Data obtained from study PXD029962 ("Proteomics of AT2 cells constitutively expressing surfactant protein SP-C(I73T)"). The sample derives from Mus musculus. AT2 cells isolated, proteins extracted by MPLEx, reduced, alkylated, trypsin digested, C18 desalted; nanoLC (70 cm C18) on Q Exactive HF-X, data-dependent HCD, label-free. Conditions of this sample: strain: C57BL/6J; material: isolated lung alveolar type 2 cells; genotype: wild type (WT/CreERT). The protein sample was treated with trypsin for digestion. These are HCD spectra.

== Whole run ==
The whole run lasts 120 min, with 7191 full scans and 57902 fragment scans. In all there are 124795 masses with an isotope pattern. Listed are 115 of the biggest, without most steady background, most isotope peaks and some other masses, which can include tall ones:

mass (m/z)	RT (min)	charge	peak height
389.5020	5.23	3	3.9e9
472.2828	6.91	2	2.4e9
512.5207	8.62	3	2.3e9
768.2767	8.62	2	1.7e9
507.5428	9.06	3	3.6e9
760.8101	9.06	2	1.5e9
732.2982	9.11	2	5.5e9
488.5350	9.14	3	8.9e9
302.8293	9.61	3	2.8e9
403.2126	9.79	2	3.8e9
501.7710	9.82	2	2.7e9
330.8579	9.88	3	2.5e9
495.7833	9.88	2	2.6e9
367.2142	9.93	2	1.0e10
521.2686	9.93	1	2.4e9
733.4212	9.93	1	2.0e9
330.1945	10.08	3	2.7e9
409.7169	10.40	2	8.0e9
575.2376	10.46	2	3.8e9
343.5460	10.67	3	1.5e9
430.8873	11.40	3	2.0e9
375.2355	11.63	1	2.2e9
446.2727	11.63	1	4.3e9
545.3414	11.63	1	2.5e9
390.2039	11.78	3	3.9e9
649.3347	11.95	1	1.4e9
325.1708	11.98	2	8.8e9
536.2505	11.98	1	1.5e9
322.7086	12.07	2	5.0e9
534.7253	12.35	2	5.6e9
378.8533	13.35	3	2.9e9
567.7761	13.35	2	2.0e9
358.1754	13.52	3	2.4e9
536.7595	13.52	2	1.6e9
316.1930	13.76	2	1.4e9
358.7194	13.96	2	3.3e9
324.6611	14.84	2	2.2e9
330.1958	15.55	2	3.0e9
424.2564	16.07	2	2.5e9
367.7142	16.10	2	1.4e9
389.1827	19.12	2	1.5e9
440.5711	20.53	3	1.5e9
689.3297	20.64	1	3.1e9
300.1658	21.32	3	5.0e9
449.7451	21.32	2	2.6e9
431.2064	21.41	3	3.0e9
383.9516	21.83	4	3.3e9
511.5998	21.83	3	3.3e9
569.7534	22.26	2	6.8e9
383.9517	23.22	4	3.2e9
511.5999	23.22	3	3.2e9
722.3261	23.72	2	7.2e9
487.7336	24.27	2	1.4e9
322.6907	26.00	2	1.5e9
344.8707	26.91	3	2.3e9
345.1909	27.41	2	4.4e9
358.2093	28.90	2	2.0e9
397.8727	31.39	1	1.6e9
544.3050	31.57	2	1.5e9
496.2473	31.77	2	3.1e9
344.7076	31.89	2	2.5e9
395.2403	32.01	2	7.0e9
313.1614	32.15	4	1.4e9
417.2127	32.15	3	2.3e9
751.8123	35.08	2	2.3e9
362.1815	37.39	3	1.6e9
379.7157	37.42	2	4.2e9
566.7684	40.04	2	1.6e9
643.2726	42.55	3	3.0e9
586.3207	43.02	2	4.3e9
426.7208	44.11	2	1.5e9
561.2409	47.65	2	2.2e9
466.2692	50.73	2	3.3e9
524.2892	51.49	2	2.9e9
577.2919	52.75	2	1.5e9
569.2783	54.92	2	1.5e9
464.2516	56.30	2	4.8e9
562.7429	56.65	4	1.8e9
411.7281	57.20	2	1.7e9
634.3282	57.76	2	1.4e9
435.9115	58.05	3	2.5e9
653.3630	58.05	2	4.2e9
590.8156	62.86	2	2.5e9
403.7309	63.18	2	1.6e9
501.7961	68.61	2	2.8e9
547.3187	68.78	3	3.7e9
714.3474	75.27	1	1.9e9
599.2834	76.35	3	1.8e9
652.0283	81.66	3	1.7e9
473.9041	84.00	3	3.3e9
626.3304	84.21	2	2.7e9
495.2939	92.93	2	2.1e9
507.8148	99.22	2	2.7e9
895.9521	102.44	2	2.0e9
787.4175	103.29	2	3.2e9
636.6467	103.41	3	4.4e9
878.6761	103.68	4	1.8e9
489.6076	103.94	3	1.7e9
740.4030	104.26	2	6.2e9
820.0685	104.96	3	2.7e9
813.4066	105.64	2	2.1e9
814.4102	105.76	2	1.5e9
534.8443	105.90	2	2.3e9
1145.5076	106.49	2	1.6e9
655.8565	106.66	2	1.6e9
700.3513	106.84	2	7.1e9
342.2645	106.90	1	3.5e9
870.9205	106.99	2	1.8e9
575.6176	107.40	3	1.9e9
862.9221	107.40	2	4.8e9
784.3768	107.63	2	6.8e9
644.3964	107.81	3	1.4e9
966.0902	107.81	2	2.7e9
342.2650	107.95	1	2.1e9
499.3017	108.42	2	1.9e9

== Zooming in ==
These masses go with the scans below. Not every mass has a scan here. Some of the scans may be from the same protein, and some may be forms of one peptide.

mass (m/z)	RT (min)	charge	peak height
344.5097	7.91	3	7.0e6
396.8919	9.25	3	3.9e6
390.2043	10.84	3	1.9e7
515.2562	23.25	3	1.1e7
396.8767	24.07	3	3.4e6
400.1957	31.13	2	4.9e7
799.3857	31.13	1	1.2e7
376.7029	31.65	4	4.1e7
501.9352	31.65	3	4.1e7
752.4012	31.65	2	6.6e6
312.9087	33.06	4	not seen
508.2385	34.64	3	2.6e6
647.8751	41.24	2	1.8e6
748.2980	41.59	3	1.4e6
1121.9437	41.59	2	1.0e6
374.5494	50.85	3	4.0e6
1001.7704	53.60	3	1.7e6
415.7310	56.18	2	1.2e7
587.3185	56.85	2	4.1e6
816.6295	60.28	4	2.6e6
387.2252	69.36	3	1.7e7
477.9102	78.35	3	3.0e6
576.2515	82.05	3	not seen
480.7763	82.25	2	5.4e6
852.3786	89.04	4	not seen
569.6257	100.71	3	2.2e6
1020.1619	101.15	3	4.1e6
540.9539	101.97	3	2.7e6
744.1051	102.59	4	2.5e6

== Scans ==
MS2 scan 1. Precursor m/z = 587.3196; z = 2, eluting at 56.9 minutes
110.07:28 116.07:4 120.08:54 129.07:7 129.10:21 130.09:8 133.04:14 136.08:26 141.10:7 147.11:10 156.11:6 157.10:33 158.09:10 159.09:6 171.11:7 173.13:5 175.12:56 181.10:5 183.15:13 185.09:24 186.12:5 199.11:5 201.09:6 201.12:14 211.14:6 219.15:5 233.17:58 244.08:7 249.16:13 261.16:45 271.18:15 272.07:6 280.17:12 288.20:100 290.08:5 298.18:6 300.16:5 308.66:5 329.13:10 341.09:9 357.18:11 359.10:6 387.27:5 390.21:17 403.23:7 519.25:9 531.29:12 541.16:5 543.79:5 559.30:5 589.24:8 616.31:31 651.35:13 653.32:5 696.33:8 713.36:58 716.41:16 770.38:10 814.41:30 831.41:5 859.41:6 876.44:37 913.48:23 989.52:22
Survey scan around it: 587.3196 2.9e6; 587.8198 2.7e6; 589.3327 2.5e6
Possible peptides:
1. LFVTPPEGSAR - high
What each peak is: {"175.12": "y1", "390.21": "y4", "519.25": "y5", "616.31": "y6", "308.66": "y6^2", "713.36": "y7", "357.18": "y7^2", "814.41": "y8", "913.48": "y9", "261.16": "b2", "158.09": "y1-17", "696.33": "y7-17", "233.17": "a2", "171.11": "int(TP-28)", "173.13": "int(VT-28)", "181.10": "int(TP-18)", "199.11": "int(TP)", "201.12": "int(VT)", "280.17": "int(VTP-18)", "298.18": "int(VTP)", "120.08": "Imm-F"}

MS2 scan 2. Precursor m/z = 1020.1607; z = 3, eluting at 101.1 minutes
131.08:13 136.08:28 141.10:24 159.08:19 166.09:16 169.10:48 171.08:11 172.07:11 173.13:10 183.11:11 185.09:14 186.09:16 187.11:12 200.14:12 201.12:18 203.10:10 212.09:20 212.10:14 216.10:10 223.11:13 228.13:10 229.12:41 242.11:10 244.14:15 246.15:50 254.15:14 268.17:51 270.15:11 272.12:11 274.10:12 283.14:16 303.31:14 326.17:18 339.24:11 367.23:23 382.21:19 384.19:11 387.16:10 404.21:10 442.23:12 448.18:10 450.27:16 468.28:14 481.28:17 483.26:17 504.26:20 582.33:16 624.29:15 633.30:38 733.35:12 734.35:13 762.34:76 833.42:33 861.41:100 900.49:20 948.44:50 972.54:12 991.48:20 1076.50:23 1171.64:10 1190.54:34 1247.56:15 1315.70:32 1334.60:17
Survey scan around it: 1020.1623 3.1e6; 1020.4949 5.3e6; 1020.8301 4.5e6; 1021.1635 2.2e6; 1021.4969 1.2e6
Possible peptides:
1. RSPYEEVSAGNGSSSLSYTNPAVVTTSANL - fairly high
What each peak is: {"246.15": "y2", "404.21": "y4", "972.54": "y10", "244.14": "b2", "504.26": "b4", "633.30": "b5", "762.34": "b6", "861.41": "b7", "948.44": "b8", "1076.50": "b10", "1190.54": "b11", "1247.56": "b12", "624.29": "b12^2", "1334.60": "b13", "228.13": "y2-18", "229.12": "y2-17", "734.35": "a6", "833.42": "a7", "131.08": "int(SA-28)", "141.10": "int(PA-28)", "159.08": "int(SA)", "169.10": "int(PA)", "172.07": "int(GN)", "173.13": "int(SL-28)", "183.11": "int(SL-18)", "185.09": "int(SP)", "186.09": "int(AN)", "187.11": "int(VS)", "201.12": "int(SL)", "203.10": "int(TT)", "212.10": "int(NP)", "216.10": "int(TN)", "268.17": "int(PAV)", "283.14": "int(NPA)", "367.23": "int(PAVV)", "382.21": "int(NPAV)", "384.19": "int(TNPA)", "468.28": "int(PAVVT)", "136.08": "Imm-Y"}

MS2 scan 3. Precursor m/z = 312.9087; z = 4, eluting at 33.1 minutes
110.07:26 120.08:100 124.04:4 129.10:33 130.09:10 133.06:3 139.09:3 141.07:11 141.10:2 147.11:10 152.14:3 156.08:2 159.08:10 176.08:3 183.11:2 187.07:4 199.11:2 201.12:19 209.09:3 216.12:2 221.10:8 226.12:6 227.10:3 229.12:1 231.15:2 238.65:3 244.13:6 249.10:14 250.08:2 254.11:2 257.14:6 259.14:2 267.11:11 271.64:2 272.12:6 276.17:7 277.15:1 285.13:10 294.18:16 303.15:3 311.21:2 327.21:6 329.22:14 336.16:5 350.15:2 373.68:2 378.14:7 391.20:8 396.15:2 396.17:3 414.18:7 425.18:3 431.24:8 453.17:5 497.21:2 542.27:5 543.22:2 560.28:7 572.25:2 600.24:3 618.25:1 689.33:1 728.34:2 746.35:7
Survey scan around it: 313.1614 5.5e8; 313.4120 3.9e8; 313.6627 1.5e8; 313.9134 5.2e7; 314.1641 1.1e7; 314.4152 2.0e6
Possible peptides:
1. KM[+15.9949]QREHEFK - fairly high
What each peak is: {"147.11": "y1", "294.18": "y2", "560.28": "y4", "689.33": "b5", "129.10": "y1-18", "130.09": "y1-17", "276.17": "y2-18", "277.15": "y2-17", "542.27": "y4-18", "271.64": "y4-18^2", "336.16": "y5-18^2", "378.14": "int(EHE-18)", "396.15": "int(EHE)", "396.17": "int(HEF-18)", "414.18": "int(HEF)", "543.22": "int(EHEF)", "110.07": "Imm-H", "120.08": "Imm-F"}

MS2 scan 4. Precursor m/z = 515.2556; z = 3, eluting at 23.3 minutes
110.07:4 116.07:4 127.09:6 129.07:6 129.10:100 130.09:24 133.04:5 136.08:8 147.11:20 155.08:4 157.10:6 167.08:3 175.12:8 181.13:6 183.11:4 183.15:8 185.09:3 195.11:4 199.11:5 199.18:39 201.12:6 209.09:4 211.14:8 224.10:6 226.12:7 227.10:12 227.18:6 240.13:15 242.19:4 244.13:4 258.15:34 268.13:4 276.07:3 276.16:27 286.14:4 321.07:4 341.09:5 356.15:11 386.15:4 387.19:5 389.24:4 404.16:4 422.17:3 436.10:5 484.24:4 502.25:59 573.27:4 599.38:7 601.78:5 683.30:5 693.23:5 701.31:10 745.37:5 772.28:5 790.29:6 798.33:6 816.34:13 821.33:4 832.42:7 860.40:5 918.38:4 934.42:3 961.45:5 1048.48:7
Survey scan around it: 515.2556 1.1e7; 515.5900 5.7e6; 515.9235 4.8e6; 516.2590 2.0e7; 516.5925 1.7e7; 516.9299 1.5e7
Possible peptides:
1. LLDGPSTDKDPEEK - high
What each peak is: {"147.11": "y1", "276.16": "y2", "502.25": "y4", "745.37": "y6", "860.40": "y7", "961.45": "y8", "1048.48": "y9", "573.27": "y10^2", "601.78": "y11^2", "227.18": "b2", "129.10": "y1-18", "130.09": "y1-17", "258.15": "y2-18", "387.19": "y3-18", "484.24": "y4-18", "199.18": "a2", "286.14": "int(LDG)", "356.15": "int(PEE)"}

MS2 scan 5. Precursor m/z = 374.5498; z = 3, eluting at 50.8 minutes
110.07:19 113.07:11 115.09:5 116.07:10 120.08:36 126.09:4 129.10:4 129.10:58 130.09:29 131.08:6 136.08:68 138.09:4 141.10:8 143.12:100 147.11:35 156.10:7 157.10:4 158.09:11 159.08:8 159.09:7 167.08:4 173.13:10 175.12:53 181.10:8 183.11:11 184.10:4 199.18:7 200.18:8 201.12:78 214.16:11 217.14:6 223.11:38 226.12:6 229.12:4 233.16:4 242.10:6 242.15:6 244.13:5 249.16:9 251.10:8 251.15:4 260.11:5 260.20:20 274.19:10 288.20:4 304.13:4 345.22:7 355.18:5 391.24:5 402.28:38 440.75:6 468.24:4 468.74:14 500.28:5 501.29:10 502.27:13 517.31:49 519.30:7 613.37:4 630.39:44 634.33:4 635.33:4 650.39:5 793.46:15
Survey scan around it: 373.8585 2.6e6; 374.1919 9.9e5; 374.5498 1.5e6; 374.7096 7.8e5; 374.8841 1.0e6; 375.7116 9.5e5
Possible peptides:
1. ITNYVVERK - medium
What each peak is: {"147.11": "y1", "630.39": "y5", "793.46": "y6", "129.10": "y1-18", "130.09": "y1-17", "613.37": "y5-17", "136.08": "Imm-Y"}

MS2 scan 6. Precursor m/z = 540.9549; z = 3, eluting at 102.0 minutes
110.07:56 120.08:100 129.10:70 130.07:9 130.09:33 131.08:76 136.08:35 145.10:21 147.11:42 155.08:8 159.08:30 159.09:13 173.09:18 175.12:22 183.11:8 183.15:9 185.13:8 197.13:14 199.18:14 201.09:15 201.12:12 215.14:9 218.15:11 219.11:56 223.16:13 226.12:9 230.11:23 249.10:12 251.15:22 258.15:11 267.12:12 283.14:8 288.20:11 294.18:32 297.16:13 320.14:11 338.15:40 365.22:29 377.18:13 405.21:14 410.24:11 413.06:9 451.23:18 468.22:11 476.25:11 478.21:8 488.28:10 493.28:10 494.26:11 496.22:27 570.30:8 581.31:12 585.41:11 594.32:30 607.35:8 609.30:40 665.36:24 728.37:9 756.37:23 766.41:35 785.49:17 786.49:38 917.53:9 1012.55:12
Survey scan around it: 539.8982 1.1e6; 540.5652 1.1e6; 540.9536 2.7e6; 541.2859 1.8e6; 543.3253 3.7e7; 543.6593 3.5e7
Possible peptides:
1. SAAEHLFVTATQFAK - high
What each peak is: {"147.11": "y1", "218.15": "y2", "365.22": "y3", "183.11": "y3^2", "493.28": "y4", "594.32": "y5", "665.36": "y6", "766.41": "y7", "1012.55": "y9", "159.08": "b2", "230.11": "b3", "496.22": "b5", "609.30": "b6", "756.37": "b7", "129.10": "y1-18", "130.09": "y1-17", "201.12": "y2-17", "476.25": "y4-17", "478.21": "b5-18", "131.08": "a2", "468.22": "a5", "581.31": "a6", "728.37": "a7", "145.10": "int(TA-28)", "155.08": "int(TA-18)", "173.09": "int(TA)", "201.09": "int(AE)", "219.11": "int(FA)", "223.16": "int(HL-28)", "251.15": "int(HL)", "320.14": "int(AEH-18)", "338.15": "int(AEH)", "377.18": "int(TQF)", "451.23": "int(AEHL)", "110.07": "Imm-H", "120.08": "Imm-F"}

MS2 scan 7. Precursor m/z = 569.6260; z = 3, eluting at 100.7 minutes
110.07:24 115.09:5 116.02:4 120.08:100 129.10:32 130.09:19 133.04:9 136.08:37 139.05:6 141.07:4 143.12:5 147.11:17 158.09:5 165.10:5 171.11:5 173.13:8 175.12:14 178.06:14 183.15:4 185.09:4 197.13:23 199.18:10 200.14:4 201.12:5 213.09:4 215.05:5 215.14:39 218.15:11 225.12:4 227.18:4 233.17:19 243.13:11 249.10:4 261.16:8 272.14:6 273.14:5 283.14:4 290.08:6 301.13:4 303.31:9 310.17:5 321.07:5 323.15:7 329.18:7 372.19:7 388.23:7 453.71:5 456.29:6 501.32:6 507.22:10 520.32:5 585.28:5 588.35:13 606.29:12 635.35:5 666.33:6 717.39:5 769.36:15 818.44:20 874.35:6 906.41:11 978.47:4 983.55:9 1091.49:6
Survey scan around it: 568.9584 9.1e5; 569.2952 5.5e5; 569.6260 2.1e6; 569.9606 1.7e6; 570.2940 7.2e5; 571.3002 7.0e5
Possible peptides:
1. ELFLLGQHYVC[+57.0215]EAK - high
What each peak is: {"147.11": "y1", "218.15": "y2", "507.22": "y4", "606.29": "y5", "769.36": "y6", "906.41": "y7", "453.71": "y7^2", "1091.49": "y9", "243.13": "b2", "129.10": "y1-18", "130.09": "y1-17", "200.14": "y2-18", "201.12": "y2-17", "329.18": "y3-18", "225.12": "b2-18", "372.19": "b3-18", "215.14": "a2", "143.12": "int(LG-28)", "171.11": "int(LG)", "199.18": "int(LL-28)", "227.18": "int(LL)", "233.17": "int(LF-28)", "261.16": "int(LF)", "273.14": "int(HY-28)", "290.08": "int(C[+57.0215]E)", "301.13": "int(HY)", "323.15": "int(GQH)", "110.07": "Imm-H", "120.08": "Imm-F", "133.04": "Imm-C(cam)", "136.08": "Imm-Y"}

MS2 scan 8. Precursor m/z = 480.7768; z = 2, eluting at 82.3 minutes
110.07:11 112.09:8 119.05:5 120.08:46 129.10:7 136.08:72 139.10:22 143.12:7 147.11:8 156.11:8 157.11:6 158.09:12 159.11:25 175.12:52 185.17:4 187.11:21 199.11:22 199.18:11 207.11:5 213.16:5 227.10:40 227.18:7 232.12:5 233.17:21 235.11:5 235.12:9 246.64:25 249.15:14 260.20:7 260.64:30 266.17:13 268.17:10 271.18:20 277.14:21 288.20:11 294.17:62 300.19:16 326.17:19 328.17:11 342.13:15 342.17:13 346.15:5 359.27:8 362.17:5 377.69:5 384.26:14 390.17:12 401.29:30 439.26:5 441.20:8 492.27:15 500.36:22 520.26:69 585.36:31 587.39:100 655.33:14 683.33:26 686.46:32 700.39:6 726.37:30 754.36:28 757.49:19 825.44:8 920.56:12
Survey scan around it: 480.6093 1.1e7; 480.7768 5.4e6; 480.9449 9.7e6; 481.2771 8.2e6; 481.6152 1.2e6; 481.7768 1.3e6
Possible peptides:
1. LFDPEVLK - fairly high
What each peak is: {"147.11": "y1", "260.20": "y2", "359.27": "y3", "585.36": "y5", "700.39": "y6", "129.10": "y1-18", "233.17": "a2", "120.08": "Imm-F"}
Probably mixed in: RHPEYAVSVLLR [z=3] - y1 175.12, y2 288.20, b2 294.17, y3 401.29, y4 500.36, b4 520.26, y5 587.39, b5 683.33, y6 686.46, b6 754.36, y7 757.49, y8 920.56

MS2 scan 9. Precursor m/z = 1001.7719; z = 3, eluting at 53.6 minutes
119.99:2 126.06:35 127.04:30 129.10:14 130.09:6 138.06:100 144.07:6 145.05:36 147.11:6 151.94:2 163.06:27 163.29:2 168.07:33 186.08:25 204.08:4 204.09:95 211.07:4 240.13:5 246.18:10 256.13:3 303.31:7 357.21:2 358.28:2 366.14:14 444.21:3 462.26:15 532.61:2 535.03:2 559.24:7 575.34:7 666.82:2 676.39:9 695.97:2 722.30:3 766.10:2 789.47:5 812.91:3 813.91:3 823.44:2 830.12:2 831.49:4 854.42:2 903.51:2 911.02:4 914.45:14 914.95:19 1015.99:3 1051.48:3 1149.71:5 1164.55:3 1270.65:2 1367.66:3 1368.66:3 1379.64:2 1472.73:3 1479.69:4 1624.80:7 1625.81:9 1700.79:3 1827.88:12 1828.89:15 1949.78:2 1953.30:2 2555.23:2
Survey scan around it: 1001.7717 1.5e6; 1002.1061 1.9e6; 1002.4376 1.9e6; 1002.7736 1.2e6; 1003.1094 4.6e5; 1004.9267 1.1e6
Possible peptides:
1. KEADDYN[+1378.4757]LTISEVK - fairly high
What each peak is: {"147.11": "y1", "246.18": "y2", "462.26": "y4", "575.34": "y5", "676.39": "y6", "789.47": "y7", "903.51": "y8", "1367.66": "y12", "444.21": "b4", "559.24": "b5", "722.30": "b6", "1379.64": "b12", "129.10": "y1-18", "130.09": "y1-17", "357.21": "y3-18", "1479.69": "y13-17", "240.13": "b2-18", "138.06": "oxonium HexNAc fragment", "144.07": "oxonium HexNAc fragment", "168.07": "oxonium HexNAc-2H2O", "186.08": "oxonium HexNAc-H2O", "204.09": "oxonium HexNAc", "366.14": "oxonium HexHexNAc", "812.91": "Y0^2", "914.45": "Y1^2", "1015.99": "Y2^2", "1624.80": "Y0", "1827.88": "Y1", "914.95": "Y1^2 iso1", "1368.66": "y12 iso1", "1625.81": "Y0 iso1", "1828.89": "Y1 iso1"}

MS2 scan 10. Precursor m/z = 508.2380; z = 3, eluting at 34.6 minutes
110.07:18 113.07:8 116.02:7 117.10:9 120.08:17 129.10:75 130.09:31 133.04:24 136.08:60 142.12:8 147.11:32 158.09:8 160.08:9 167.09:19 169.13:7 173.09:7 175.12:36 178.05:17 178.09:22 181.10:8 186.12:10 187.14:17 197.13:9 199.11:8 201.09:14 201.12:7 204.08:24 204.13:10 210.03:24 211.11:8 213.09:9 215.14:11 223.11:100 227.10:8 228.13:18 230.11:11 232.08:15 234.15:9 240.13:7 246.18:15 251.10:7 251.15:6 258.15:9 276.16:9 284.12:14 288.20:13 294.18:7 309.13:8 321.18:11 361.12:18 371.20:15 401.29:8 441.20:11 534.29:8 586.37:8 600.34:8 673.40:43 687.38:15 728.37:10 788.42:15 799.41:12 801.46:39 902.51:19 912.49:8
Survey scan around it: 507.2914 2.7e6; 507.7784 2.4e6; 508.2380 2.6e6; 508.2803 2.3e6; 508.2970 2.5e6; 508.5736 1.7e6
Possible peptides:
1. SYC[+57.0215]AEIAH[+57.0215]NVSSK - medium
What each peak is: {"147.11": "y1", "234.15": "y2", "321.18": "y3", "534.29": "y5", "728.37": "y6", "799.41": "y7", "912.49": "y8", "251.10": "b2", "129.10": "y1-18", "130.09": "y1-17", "223.11": "a2", "361.12": "int(C[+57.0215]AE)", "110.07": "Imm-H", "133.04": "Imm-C(cam)", "136.08": "Imm-Y"}

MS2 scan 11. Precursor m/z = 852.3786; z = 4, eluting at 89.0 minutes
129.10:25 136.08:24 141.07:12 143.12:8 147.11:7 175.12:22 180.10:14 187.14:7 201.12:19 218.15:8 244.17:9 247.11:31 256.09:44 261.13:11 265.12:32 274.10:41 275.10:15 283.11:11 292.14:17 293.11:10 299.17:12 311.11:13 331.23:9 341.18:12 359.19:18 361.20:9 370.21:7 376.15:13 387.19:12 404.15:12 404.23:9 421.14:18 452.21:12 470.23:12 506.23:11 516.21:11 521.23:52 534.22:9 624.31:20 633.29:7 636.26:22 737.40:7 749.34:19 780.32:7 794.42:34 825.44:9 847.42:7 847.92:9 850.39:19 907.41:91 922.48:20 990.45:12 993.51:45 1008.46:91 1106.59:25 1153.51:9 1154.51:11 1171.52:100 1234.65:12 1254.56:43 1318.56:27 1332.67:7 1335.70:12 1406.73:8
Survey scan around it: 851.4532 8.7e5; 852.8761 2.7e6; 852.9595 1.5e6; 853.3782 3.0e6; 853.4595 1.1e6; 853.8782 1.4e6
Possible peptides: unidentified
Some peaks fit a peptide that may have been co-isolated: GLQATQLAQGLGYTGAR [z=2] - y1 175.12, b3 299.17, b4 370.21, y4 404.23, y6 624.31, y7 737.40, y8 794.42, y9 922.48, y10 993.51, y11 1106.59, y12 1234.65, y13 1335.70, y14 1406.73

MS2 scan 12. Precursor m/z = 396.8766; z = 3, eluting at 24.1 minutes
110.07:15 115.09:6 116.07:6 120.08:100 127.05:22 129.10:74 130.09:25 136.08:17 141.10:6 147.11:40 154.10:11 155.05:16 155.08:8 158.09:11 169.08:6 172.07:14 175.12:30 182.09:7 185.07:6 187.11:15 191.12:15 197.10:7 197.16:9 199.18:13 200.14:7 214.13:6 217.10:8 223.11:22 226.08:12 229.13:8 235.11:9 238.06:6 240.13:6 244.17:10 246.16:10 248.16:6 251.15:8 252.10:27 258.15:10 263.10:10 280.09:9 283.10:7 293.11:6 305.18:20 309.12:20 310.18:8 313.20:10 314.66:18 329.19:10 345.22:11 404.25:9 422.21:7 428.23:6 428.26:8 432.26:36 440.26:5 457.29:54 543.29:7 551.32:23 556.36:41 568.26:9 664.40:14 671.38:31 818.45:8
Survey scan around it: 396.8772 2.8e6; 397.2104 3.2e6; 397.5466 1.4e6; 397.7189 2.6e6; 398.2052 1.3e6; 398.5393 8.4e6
Possible peptides:
1. GNQAFDVGRPK - high
What each peak is: {"147.11": "y1", "244.17": "y2", "457.29": "y4", "556.36": "y5", "671.38": "y6", "818.45": "y7", "172.07": "b2", "129.10": "y1-18", "130.09": "y1-17", "440.26": "y4-17", "155.05": "b2-17", "283.10": "b3-17", "313.20": "int(VGR)", "428.23": "int(DVGR)", "120.08": "Imm-F"}

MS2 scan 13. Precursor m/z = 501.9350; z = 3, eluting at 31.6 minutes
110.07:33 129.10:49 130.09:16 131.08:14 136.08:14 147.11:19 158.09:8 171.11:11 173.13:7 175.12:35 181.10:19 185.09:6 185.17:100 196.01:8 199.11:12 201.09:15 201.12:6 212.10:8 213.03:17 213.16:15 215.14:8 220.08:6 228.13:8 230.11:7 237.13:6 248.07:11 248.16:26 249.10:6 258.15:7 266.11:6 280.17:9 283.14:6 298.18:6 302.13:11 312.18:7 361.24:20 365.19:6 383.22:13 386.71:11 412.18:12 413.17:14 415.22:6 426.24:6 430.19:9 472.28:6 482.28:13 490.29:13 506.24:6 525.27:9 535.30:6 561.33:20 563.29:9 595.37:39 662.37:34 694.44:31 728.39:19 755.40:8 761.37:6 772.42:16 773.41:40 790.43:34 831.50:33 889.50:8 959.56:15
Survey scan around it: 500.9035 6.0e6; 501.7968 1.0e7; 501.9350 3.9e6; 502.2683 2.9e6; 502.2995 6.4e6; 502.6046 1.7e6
Possible peptides:
1. SC[+57.0215]PTVQHVLVAHR - high
What each peak is: {"175.12": "y1", "312.18": "y2", "383.22": "y3", "482.28": "y4", "595.37": "y5", "694.44": "y6", "831.50": "y7", "959.56": "y8", "248.07": "b2", "158.09": "y1-17", "220.08": "a2", "280.17": "int(PTV-18)", "298.18": "int(PTV)", "365.19": "int(VQH)", "426.24": "int(PTVQ)", "563.29": "int(PTVQH)", "110.07": "Imm-H"}
Probably mixed in: LVQTAELTK [z=2] - y1 147.11, b2 213.16, y2 248.16, y3 361.24, y4 490.29, y5 561.33, y6 662.37, y7 790.43, y8 889.50

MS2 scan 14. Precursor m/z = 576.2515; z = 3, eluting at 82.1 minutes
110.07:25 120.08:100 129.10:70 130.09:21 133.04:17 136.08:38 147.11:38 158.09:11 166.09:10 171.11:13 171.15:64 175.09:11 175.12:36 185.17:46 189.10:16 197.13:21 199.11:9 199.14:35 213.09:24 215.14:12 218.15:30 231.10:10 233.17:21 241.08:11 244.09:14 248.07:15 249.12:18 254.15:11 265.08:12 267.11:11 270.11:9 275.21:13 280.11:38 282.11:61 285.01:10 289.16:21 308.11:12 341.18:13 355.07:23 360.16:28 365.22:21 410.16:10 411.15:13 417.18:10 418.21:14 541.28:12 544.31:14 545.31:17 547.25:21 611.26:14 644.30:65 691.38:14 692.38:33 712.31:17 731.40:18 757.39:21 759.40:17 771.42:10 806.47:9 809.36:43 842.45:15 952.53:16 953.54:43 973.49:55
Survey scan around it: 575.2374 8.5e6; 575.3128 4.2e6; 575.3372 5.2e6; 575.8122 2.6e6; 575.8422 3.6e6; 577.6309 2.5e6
Possible peptides:
1. SC[+57.0215]LEEGLEPTC[+57.0215]FER - fairly high
What each peak is: {"175.12": "y1", "611.26": "y4", "712.31": "y5", "809.36": "y6", "248.07": "b2", "158.09": "y1-17", "120.08": "Imm-F", "133.04": "Imm-C(cam)"}

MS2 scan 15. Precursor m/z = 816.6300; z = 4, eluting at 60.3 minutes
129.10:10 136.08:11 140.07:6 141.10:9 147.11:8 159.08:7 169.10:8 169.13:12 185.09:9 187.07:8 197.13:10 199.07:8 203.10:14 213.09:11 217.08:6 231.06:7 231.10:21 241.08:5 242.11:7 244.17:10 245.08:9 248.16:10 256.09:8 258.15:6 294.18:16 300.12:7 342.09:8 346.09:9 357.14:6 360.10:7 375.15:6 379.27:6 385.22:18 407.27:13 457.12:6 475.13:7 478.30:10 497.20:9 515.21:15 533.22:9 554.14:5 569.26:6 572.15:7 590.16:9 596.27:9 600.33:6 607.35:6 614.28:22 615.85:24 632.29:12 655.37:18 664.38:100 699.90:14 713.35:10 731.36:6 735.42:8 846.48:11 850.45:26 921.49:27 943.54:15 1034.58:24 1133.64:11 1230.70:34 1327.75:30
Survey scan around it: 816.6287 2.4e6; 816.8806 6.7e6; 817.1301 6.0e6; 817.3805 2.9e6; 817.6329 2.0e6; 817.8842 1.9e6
Possible peptides:
1. GSETSAVVTEEDDDDEDAAPPVIAPRPDHTK - high
What each peak is: {"147.11": "y1", "248.16": "y2", "385.22": "y3", "850.45": "y7", "921.49": "y8", "1034.58": "y9", "1133.64": "y10", "1230.70": "y11", "615.85": "y11^2", "1327.75": "y12", "664.38": "y12^2", "699.90": "y13^2", "735.42": "y14^2", "375.15": "b4", "533.22": "b6", "632.29": "b7", "731.36": "b8", "129.10": "y1-18", "242.11": "y4-17^2", "655.37": "y12-18^2", "256.09": "b3-18", "357.14": "b4-18", "515.21": "b6-18", "614.28": "b7-18", "713.35": "b8-18", "141.10": "int(AP-28)", "159.08": "int(SA)", "169.10": "int(AP)", "169.13": "int(PV-28)", "185.09": "int(PD-28)", "187.07": "int(DA)", "197.13": "int(PV)", "199.07": "int(SE-18)", "203.10": "int(ET-28)", "213.09": "int(PD)", "217.08": "int(SE)", "231.06": "int(DD)", "231.10": "int(ET)", "245.08": "int(ED)", "258.15": "int(SAV)", "294.18": "int(PPV)", "342.09": "int(EDD-18)", "346.09": "int(DDD)", "360.10": "int(EDD)", "407.27": "int(PPVI)", "475.13": "int(EDDD)", "478.30": "int(PPVIA)"}

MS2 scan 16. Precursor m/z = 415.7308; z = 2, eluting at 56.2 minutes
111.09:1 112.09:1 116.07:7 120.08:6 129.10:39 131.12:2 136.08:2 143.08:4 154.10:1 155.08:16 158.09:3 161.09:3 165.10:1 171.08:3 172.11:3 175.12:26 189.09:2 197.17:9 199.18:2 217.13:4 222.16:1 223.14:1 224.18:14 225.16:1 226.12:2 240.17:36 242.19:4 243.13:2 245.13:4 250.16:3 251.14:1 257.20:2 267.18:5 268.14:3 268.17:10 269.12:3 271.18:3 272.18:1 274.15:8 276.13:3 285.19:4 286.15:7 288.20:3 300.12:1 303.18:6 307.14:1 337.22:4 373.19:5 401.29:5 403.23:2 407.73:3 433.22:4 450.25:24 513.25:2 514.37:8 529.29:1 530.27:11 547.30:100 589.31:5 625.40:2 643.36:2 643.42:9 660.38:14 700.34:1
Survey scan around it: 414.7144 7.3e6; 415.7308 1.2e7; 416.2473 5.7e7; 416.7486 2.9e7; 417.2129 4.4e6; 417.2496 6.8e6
Possible peptides: unassigned

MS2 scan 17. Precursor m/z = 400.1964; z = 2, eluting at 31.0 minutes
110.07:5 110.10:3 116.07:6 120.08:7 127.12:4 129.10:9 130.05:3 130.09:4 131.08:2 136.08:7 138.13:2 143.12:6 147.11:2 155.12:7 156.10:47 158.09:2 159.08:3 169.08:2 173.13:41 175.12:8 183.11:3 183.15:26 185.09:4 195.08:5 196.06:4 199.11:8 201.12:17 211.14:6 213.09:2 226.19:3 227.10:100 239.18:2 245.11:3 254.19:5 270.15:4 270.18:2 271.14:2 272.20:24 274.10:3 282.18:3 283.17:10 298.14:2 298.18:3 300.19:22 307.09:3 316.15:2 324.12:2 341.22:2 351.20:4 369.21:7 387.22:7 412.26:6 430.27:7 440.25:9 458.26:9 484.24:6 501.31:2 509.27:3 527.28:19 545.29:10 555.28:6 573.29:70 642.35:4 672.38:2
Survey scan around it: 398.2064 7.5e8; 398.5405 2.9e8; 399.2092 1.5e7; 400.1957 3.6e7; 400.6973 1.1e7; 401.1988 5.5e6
Possible peptides:
1. EEEPPAK - fairly high
What each peak is: {"147.11": "y1", "412.26": "y4", "129.10": "y1-18", "130.09": "y1-17", "201.12": "y2-17", "298.18": "y3-17"}

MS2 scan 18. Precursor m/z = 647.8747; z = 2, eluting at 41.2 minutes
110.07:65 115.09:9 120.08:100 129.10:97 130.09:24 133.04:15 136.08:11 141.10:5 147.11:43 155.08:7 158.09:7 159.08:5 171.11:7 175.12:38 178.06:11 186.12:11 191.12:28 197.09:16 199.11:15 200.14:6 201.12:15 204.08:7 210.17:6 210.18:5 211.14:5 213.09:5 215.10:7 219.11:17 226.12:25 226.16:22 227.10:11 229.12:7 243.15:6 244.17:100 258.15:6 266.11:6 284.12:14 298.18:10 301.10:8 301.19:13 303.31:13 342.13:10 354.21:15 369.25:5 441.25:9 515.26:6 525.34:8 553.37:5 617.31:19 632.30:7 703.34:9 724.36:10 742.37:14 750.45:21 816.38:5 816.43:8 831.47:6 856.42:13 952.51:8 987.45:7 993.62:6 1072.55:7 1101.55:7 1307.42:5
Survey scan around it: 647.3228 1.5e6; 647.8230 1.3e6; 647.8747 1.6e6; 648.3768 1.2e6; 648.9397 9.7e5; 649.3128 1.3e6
Possible peptides:
1. [+42.0106]-ATSPQKSPLVPK - medium
What each peak is: {"147.11": "y1", "244.17": "y2", "553.37": "y5", "993.62": "y9", "215.10": "b2", "742.37": "b7", "952.51": "b9", "129.10": "y1-18", "130.09": "y1-17", "226.16": "y2-18", "197.09": "b2-18", "284.12": "b3-18", "724.36": "b7-18", "298.18": "int(SPL)", "354.21": "int(PQK)", "441.25": "int(SPQK)"}

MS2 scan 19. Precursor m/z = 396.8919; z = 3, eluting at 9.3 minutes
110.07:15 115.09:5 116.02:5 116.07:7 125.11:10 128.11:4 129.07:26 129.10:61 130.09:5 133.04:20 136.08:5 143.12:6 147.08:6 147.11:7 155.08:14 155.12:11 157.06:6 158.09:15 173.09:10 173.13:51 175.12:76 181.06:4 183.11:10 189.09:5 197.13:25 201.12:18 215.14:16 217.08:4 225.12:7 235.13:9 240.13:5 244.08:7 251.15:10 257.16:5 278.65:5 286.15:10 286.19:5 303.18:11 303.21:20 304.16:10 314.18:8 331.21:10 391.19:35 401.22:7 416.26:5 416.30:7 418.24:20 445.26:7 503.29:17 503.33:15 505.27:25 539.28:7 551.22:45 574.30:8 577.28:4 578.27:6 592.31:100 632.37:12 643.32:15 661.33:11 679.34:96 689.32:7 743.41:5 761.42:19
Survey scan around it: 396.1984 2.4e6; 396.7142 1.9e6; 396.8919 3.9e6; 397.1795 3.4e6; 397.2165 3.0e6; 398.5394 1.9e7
Possible peptides:
1. EAVKEESIKR - high
What each peak is: {"175.12": "y1", "303.21": "y2", "416.30": "y3", "503.33": "y4", "632.37": "y5", "761.42": "y6", "445.26": "y7^2", "158.09": "y1-17", "286.19": "y2-17", "743.41": "y6-18", "539.28": "b5-18", "173.09": "a2"}

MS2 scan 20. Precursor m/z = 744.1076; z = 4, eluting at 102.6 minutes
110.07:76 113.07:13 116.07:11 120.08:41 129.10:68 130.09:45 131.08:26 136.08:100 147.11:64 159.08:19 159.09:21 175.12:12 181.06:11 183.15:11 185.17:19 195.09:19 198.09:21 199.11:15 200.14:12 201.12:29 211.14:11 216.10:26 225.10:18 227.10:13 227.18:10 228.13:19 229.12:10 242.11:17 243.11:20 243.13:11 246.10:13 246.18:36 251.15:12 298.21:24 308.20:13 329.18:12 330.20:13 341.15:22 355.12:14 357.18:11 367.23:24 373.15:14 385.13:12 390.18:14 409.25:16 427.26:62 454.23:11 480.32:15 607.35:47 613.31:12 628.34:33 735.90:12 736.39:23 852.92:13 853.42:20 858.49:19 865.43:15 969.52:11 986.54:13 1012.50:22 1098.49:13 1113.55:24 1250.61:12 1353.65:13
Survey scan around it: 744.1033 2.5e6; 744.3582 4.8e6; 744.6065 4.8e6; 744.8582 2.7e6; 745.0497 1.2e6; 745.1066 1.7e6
Possible peptides:
1. ASTNLEWLHGC[+57.0215]PPPYHTFEEPTYVK - fairly high
What each peak is: {"147.11": "y1", "246.18": "y2", "409.25": "y3", "607.35": "y5", "736.39": "y6", "865.43": "y7", "1012.50": "y8", "1113.55": "y9", "1250.61": "y10", "852.92": "y14^2", "159.08": "b2", "129.10": "y1-18", "130.09": "y1-17", "242.11": "b3-18", "131.08": "a2", "195.09": "int(HG)", "198.09": "int(TN-18)", "199.11": "int(PT)", "200.14": "int(NL-28)", "216.10": "int(TN)", "227.10": "int(EP)", "228.13": "int(NL)", "243.13": "int(LE)", "251.15": "int(LH)", "329.18": "int(TNL)", "355.12": "int(HGC[+57.0215])", "357.18": "int(NLE)", "110.07": "Imm-H", "120.08": "Imm-F", "136.08": "Imm-Y", "159.09": "Imm-W", "853.42": "y14^2 iso1"}

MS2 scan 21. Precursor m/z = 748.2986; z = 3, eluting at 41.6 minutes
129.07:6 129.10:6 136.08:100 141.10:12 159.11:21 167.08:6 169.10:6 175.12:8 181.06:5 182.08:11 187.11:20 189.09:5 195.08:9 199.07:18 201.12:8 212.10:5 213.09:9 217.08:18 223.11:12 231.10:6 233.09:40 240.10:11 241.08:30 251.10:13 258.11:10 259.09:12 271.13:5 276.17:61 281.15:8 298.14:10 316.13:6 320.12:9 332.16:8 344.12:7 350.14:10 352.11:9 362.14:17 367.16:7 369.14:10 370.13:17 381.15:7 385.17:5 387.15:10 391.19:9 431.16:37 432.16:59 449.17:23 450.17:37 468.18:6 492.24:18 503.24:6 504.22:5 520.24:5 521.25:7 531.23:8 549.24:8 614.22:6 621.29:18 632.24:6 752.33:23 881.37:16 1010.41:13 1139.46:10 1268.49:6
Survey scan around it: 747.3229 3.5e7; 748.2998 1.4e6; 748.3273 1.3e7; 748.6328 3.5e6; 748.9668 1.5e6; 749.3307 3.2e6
Possible peptides:
1. QEEMNSQQEEEEMETDTR - high
What each peak is: {"175.12": "y1", "276.17": "y2", "391.19": "y3", "492.24": "y4", "621.29": "y5", "752.33": "y6", "881.37": "y7", "1010.41": "y8", "1139.46": "y9", "1268.49": "y10", "258.11": "b2", "387.15": "b3", "632.24": "b5", "240.10": "b2-18", "241.08": "b2-17", "369.14": "b3-18", "370.13": "b3-17", "614.22": "b5-18"}

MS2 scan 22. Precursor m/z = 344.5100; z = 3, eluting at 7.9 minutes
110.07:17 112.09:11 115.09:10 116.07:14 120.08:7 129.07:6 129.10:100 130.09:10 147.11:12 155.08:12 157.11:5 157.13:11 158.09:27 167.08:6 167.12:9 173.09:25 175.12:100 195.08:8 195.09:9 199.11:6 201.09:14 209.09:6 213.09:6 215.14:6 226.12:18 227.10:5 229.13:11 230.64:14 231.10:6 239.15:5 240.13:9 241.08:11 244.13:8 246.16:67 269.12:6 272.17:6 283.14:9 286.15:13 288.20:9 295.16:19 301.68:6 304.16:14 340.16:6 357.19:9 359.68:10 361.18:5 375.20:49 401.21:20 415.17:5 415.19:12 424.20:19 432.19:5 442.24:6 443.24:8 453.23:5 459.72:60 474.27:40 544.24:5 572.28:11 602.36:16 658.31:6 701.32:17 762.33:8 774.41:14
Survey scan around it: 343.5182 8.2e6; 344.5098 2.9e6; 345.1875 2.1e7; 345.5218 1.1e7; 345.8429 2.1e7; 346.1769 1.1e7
Possible peptides:
1. LAEEERER - high
What each peak is: {"175.12": "y1", "304.16": "y2", "230.64": "y3^2", "295.16": "y4^2", "359.68": "y5^2", "424.20": "y6^2", "459.72": "y7^2", "157.11": "y1-18", "158.09": "y1-17", "286.15": "y2-18", "443.24": "y3-17", "572.28": "y4-17", "701.32": "y5-17", "415.19": "y6-18^2", "167.12": "b2-18", "157.13": "a2", "544.24": "int(EEER)", "112.09": "Imm-R-17"}
Probably mixed in: KMGDKVEAR [z=3] - y2 246.16, y3 375.20, b4 432.19, y4 474.27, y5 602.36, y7 774.41

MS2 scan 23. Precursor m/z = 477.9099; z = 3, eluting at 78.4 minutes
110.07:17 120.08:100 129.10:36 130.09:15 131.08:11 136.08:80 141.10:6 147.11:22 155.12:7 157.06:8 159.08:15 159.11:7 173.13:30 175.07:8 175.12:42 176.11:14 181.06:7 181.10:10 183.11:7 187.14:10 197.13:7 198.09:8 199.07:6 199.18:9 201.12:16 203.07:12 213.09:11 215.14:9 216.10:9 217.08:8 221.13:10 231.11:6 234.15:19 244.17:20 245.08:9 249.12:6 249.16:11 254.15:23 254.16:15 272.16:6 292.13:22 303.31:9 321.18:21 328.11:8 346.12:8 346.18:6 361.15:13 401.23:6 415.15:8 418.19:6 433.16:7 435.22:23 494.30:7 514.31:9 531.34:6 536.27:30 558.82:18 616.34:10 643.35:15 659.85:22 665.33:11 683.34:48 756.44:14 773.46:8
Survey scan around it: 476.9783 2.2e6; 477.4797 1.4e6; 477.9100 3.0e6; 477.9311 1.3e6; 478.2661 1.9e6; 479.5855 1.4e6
Possible peptides:
1. ASIYQSVFTNSSK - high
What each peak is: {"147.11": "y1", "234.15": "y2", "321.18": "y3", "536.27": "y5", "683.34": "y6", "159.08": "b2", "272.16": "b3", "435.22": "b4", "129.10": "y1-18", "130.09": "y1-17", "418.19": "y4-17", "665.33": "y6-18", "254.15": "b3-18", "131.08": "a2", "244.17": "a3", "157.06": "int(SS-18)", "173.13": "int(SI-28)", "175.07": "int(SS)", "183.11": "int(SI-18)", "198.09": "int(QS-18)", "201.12": "int(SI)", "216.10": "int(QS)", "221.13": "int(FT-28)", "231.11": "int(FT-18)", "249.12": "int(FT)", "292.13": "int(YQ)", "120.08": "Imm-F", "136.08": "Imm-Y"}

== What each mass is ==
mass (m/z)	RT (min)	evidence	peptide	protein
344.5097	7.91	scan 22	LAEEERER	Map7
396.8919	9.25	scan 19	EAVKEESIKR	Opa1
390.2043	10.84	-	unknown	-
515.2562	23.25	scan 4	LLDGPSTDKDPEEK	Tcea1
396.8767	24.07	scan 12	GNQAFDVGRPK	Igf2r
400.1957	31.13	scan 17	EEEPPAK	Ttn (or a close relative)
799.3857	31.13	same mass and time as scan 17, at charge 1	EEEPPAK	Ttn (or a close relative)
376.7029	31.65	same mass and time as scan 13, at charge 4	SC[+57.0215]PTVQHVLVAHR	Acss1
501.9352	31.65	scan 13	SC[+57.0215]PTVQHVLVAHR	Acss1
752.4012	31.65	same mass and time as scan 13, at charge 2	SC[+57.0215]PTVQHVLVAHR	Acss1
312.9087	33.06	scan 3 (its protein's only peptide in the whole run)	KM[+15.9949]QREHEFK	Uncharacterized protein C4orf54 homolog (E0CYV9) (rests on one peptide)
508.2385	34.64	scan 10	SYC[+57.0215]AEIAH[+57.0215]NVSSK (uncertain)	Rpl32, if the peptide is right
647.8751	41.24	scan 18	[+42.0106]-ATSPQKSPLVPK (uncertain)	Parva, if the peptide is right
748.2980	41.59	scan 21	QEEMNSQQEEEEMETDTR	Sf3b2
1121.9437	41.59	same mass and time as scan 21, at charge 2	QEEMNSQQEEEEMETDTR	Sf3b2
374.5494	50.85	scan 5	ITNYVVERK (uncertain)	Ttn, if the peptide is right
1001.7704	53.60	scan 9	KEADDYN[+1378.4757]LTISEVK	Muc1
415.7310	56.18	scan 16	unknown	-
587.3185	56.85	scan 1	LFVTPPEGSAR	Map7
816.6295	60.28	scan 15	GSETSAVVTEEDDDDEDAAPPVIAPRPDHTK	Pak2
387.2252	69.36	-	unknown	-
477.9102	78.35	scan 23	ASIYQSVFTNSSK	Fmo3
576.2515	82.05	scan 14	SC[+57.0215]LEEGLEPTC[+57.0215]FER	Fmo3
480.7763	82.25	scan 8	LFDPEVLK	Bpifb1
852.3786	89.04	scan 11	unknown	-
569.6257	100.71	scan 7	ELFLLGQHYVC[+57.0215]EAK	Kifbp
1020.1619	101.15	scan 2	RSPYEEVSAGNGSSSLSYTNPAVVTTSANL	Muc1
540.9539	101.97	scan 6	SAAEHLFVTATQFAK	Arhgef12
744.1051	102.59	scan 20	ASTNLEWLHGC[+57.0215]PPPYHTFEEPTYVK	Mtco1

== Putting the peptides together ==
- Scans 1 and 22: 2 peptides of Ensconsin (Map7, O88735). These scans cover residues 274-284 and 531-538 of its 730 residues.
- Scans 2 and 9: 2 peptides of Mucin-1 (Muc1, Q02496). These scans cover residues 502-515 and 601-630 of its 630 residues.
- Scans 14 and 23: 2 peptides of Flavin-containing monooxygenase 3 (Fmo3, P97501). These scans cover residues 20-33 and 52-64 of its 534 residues.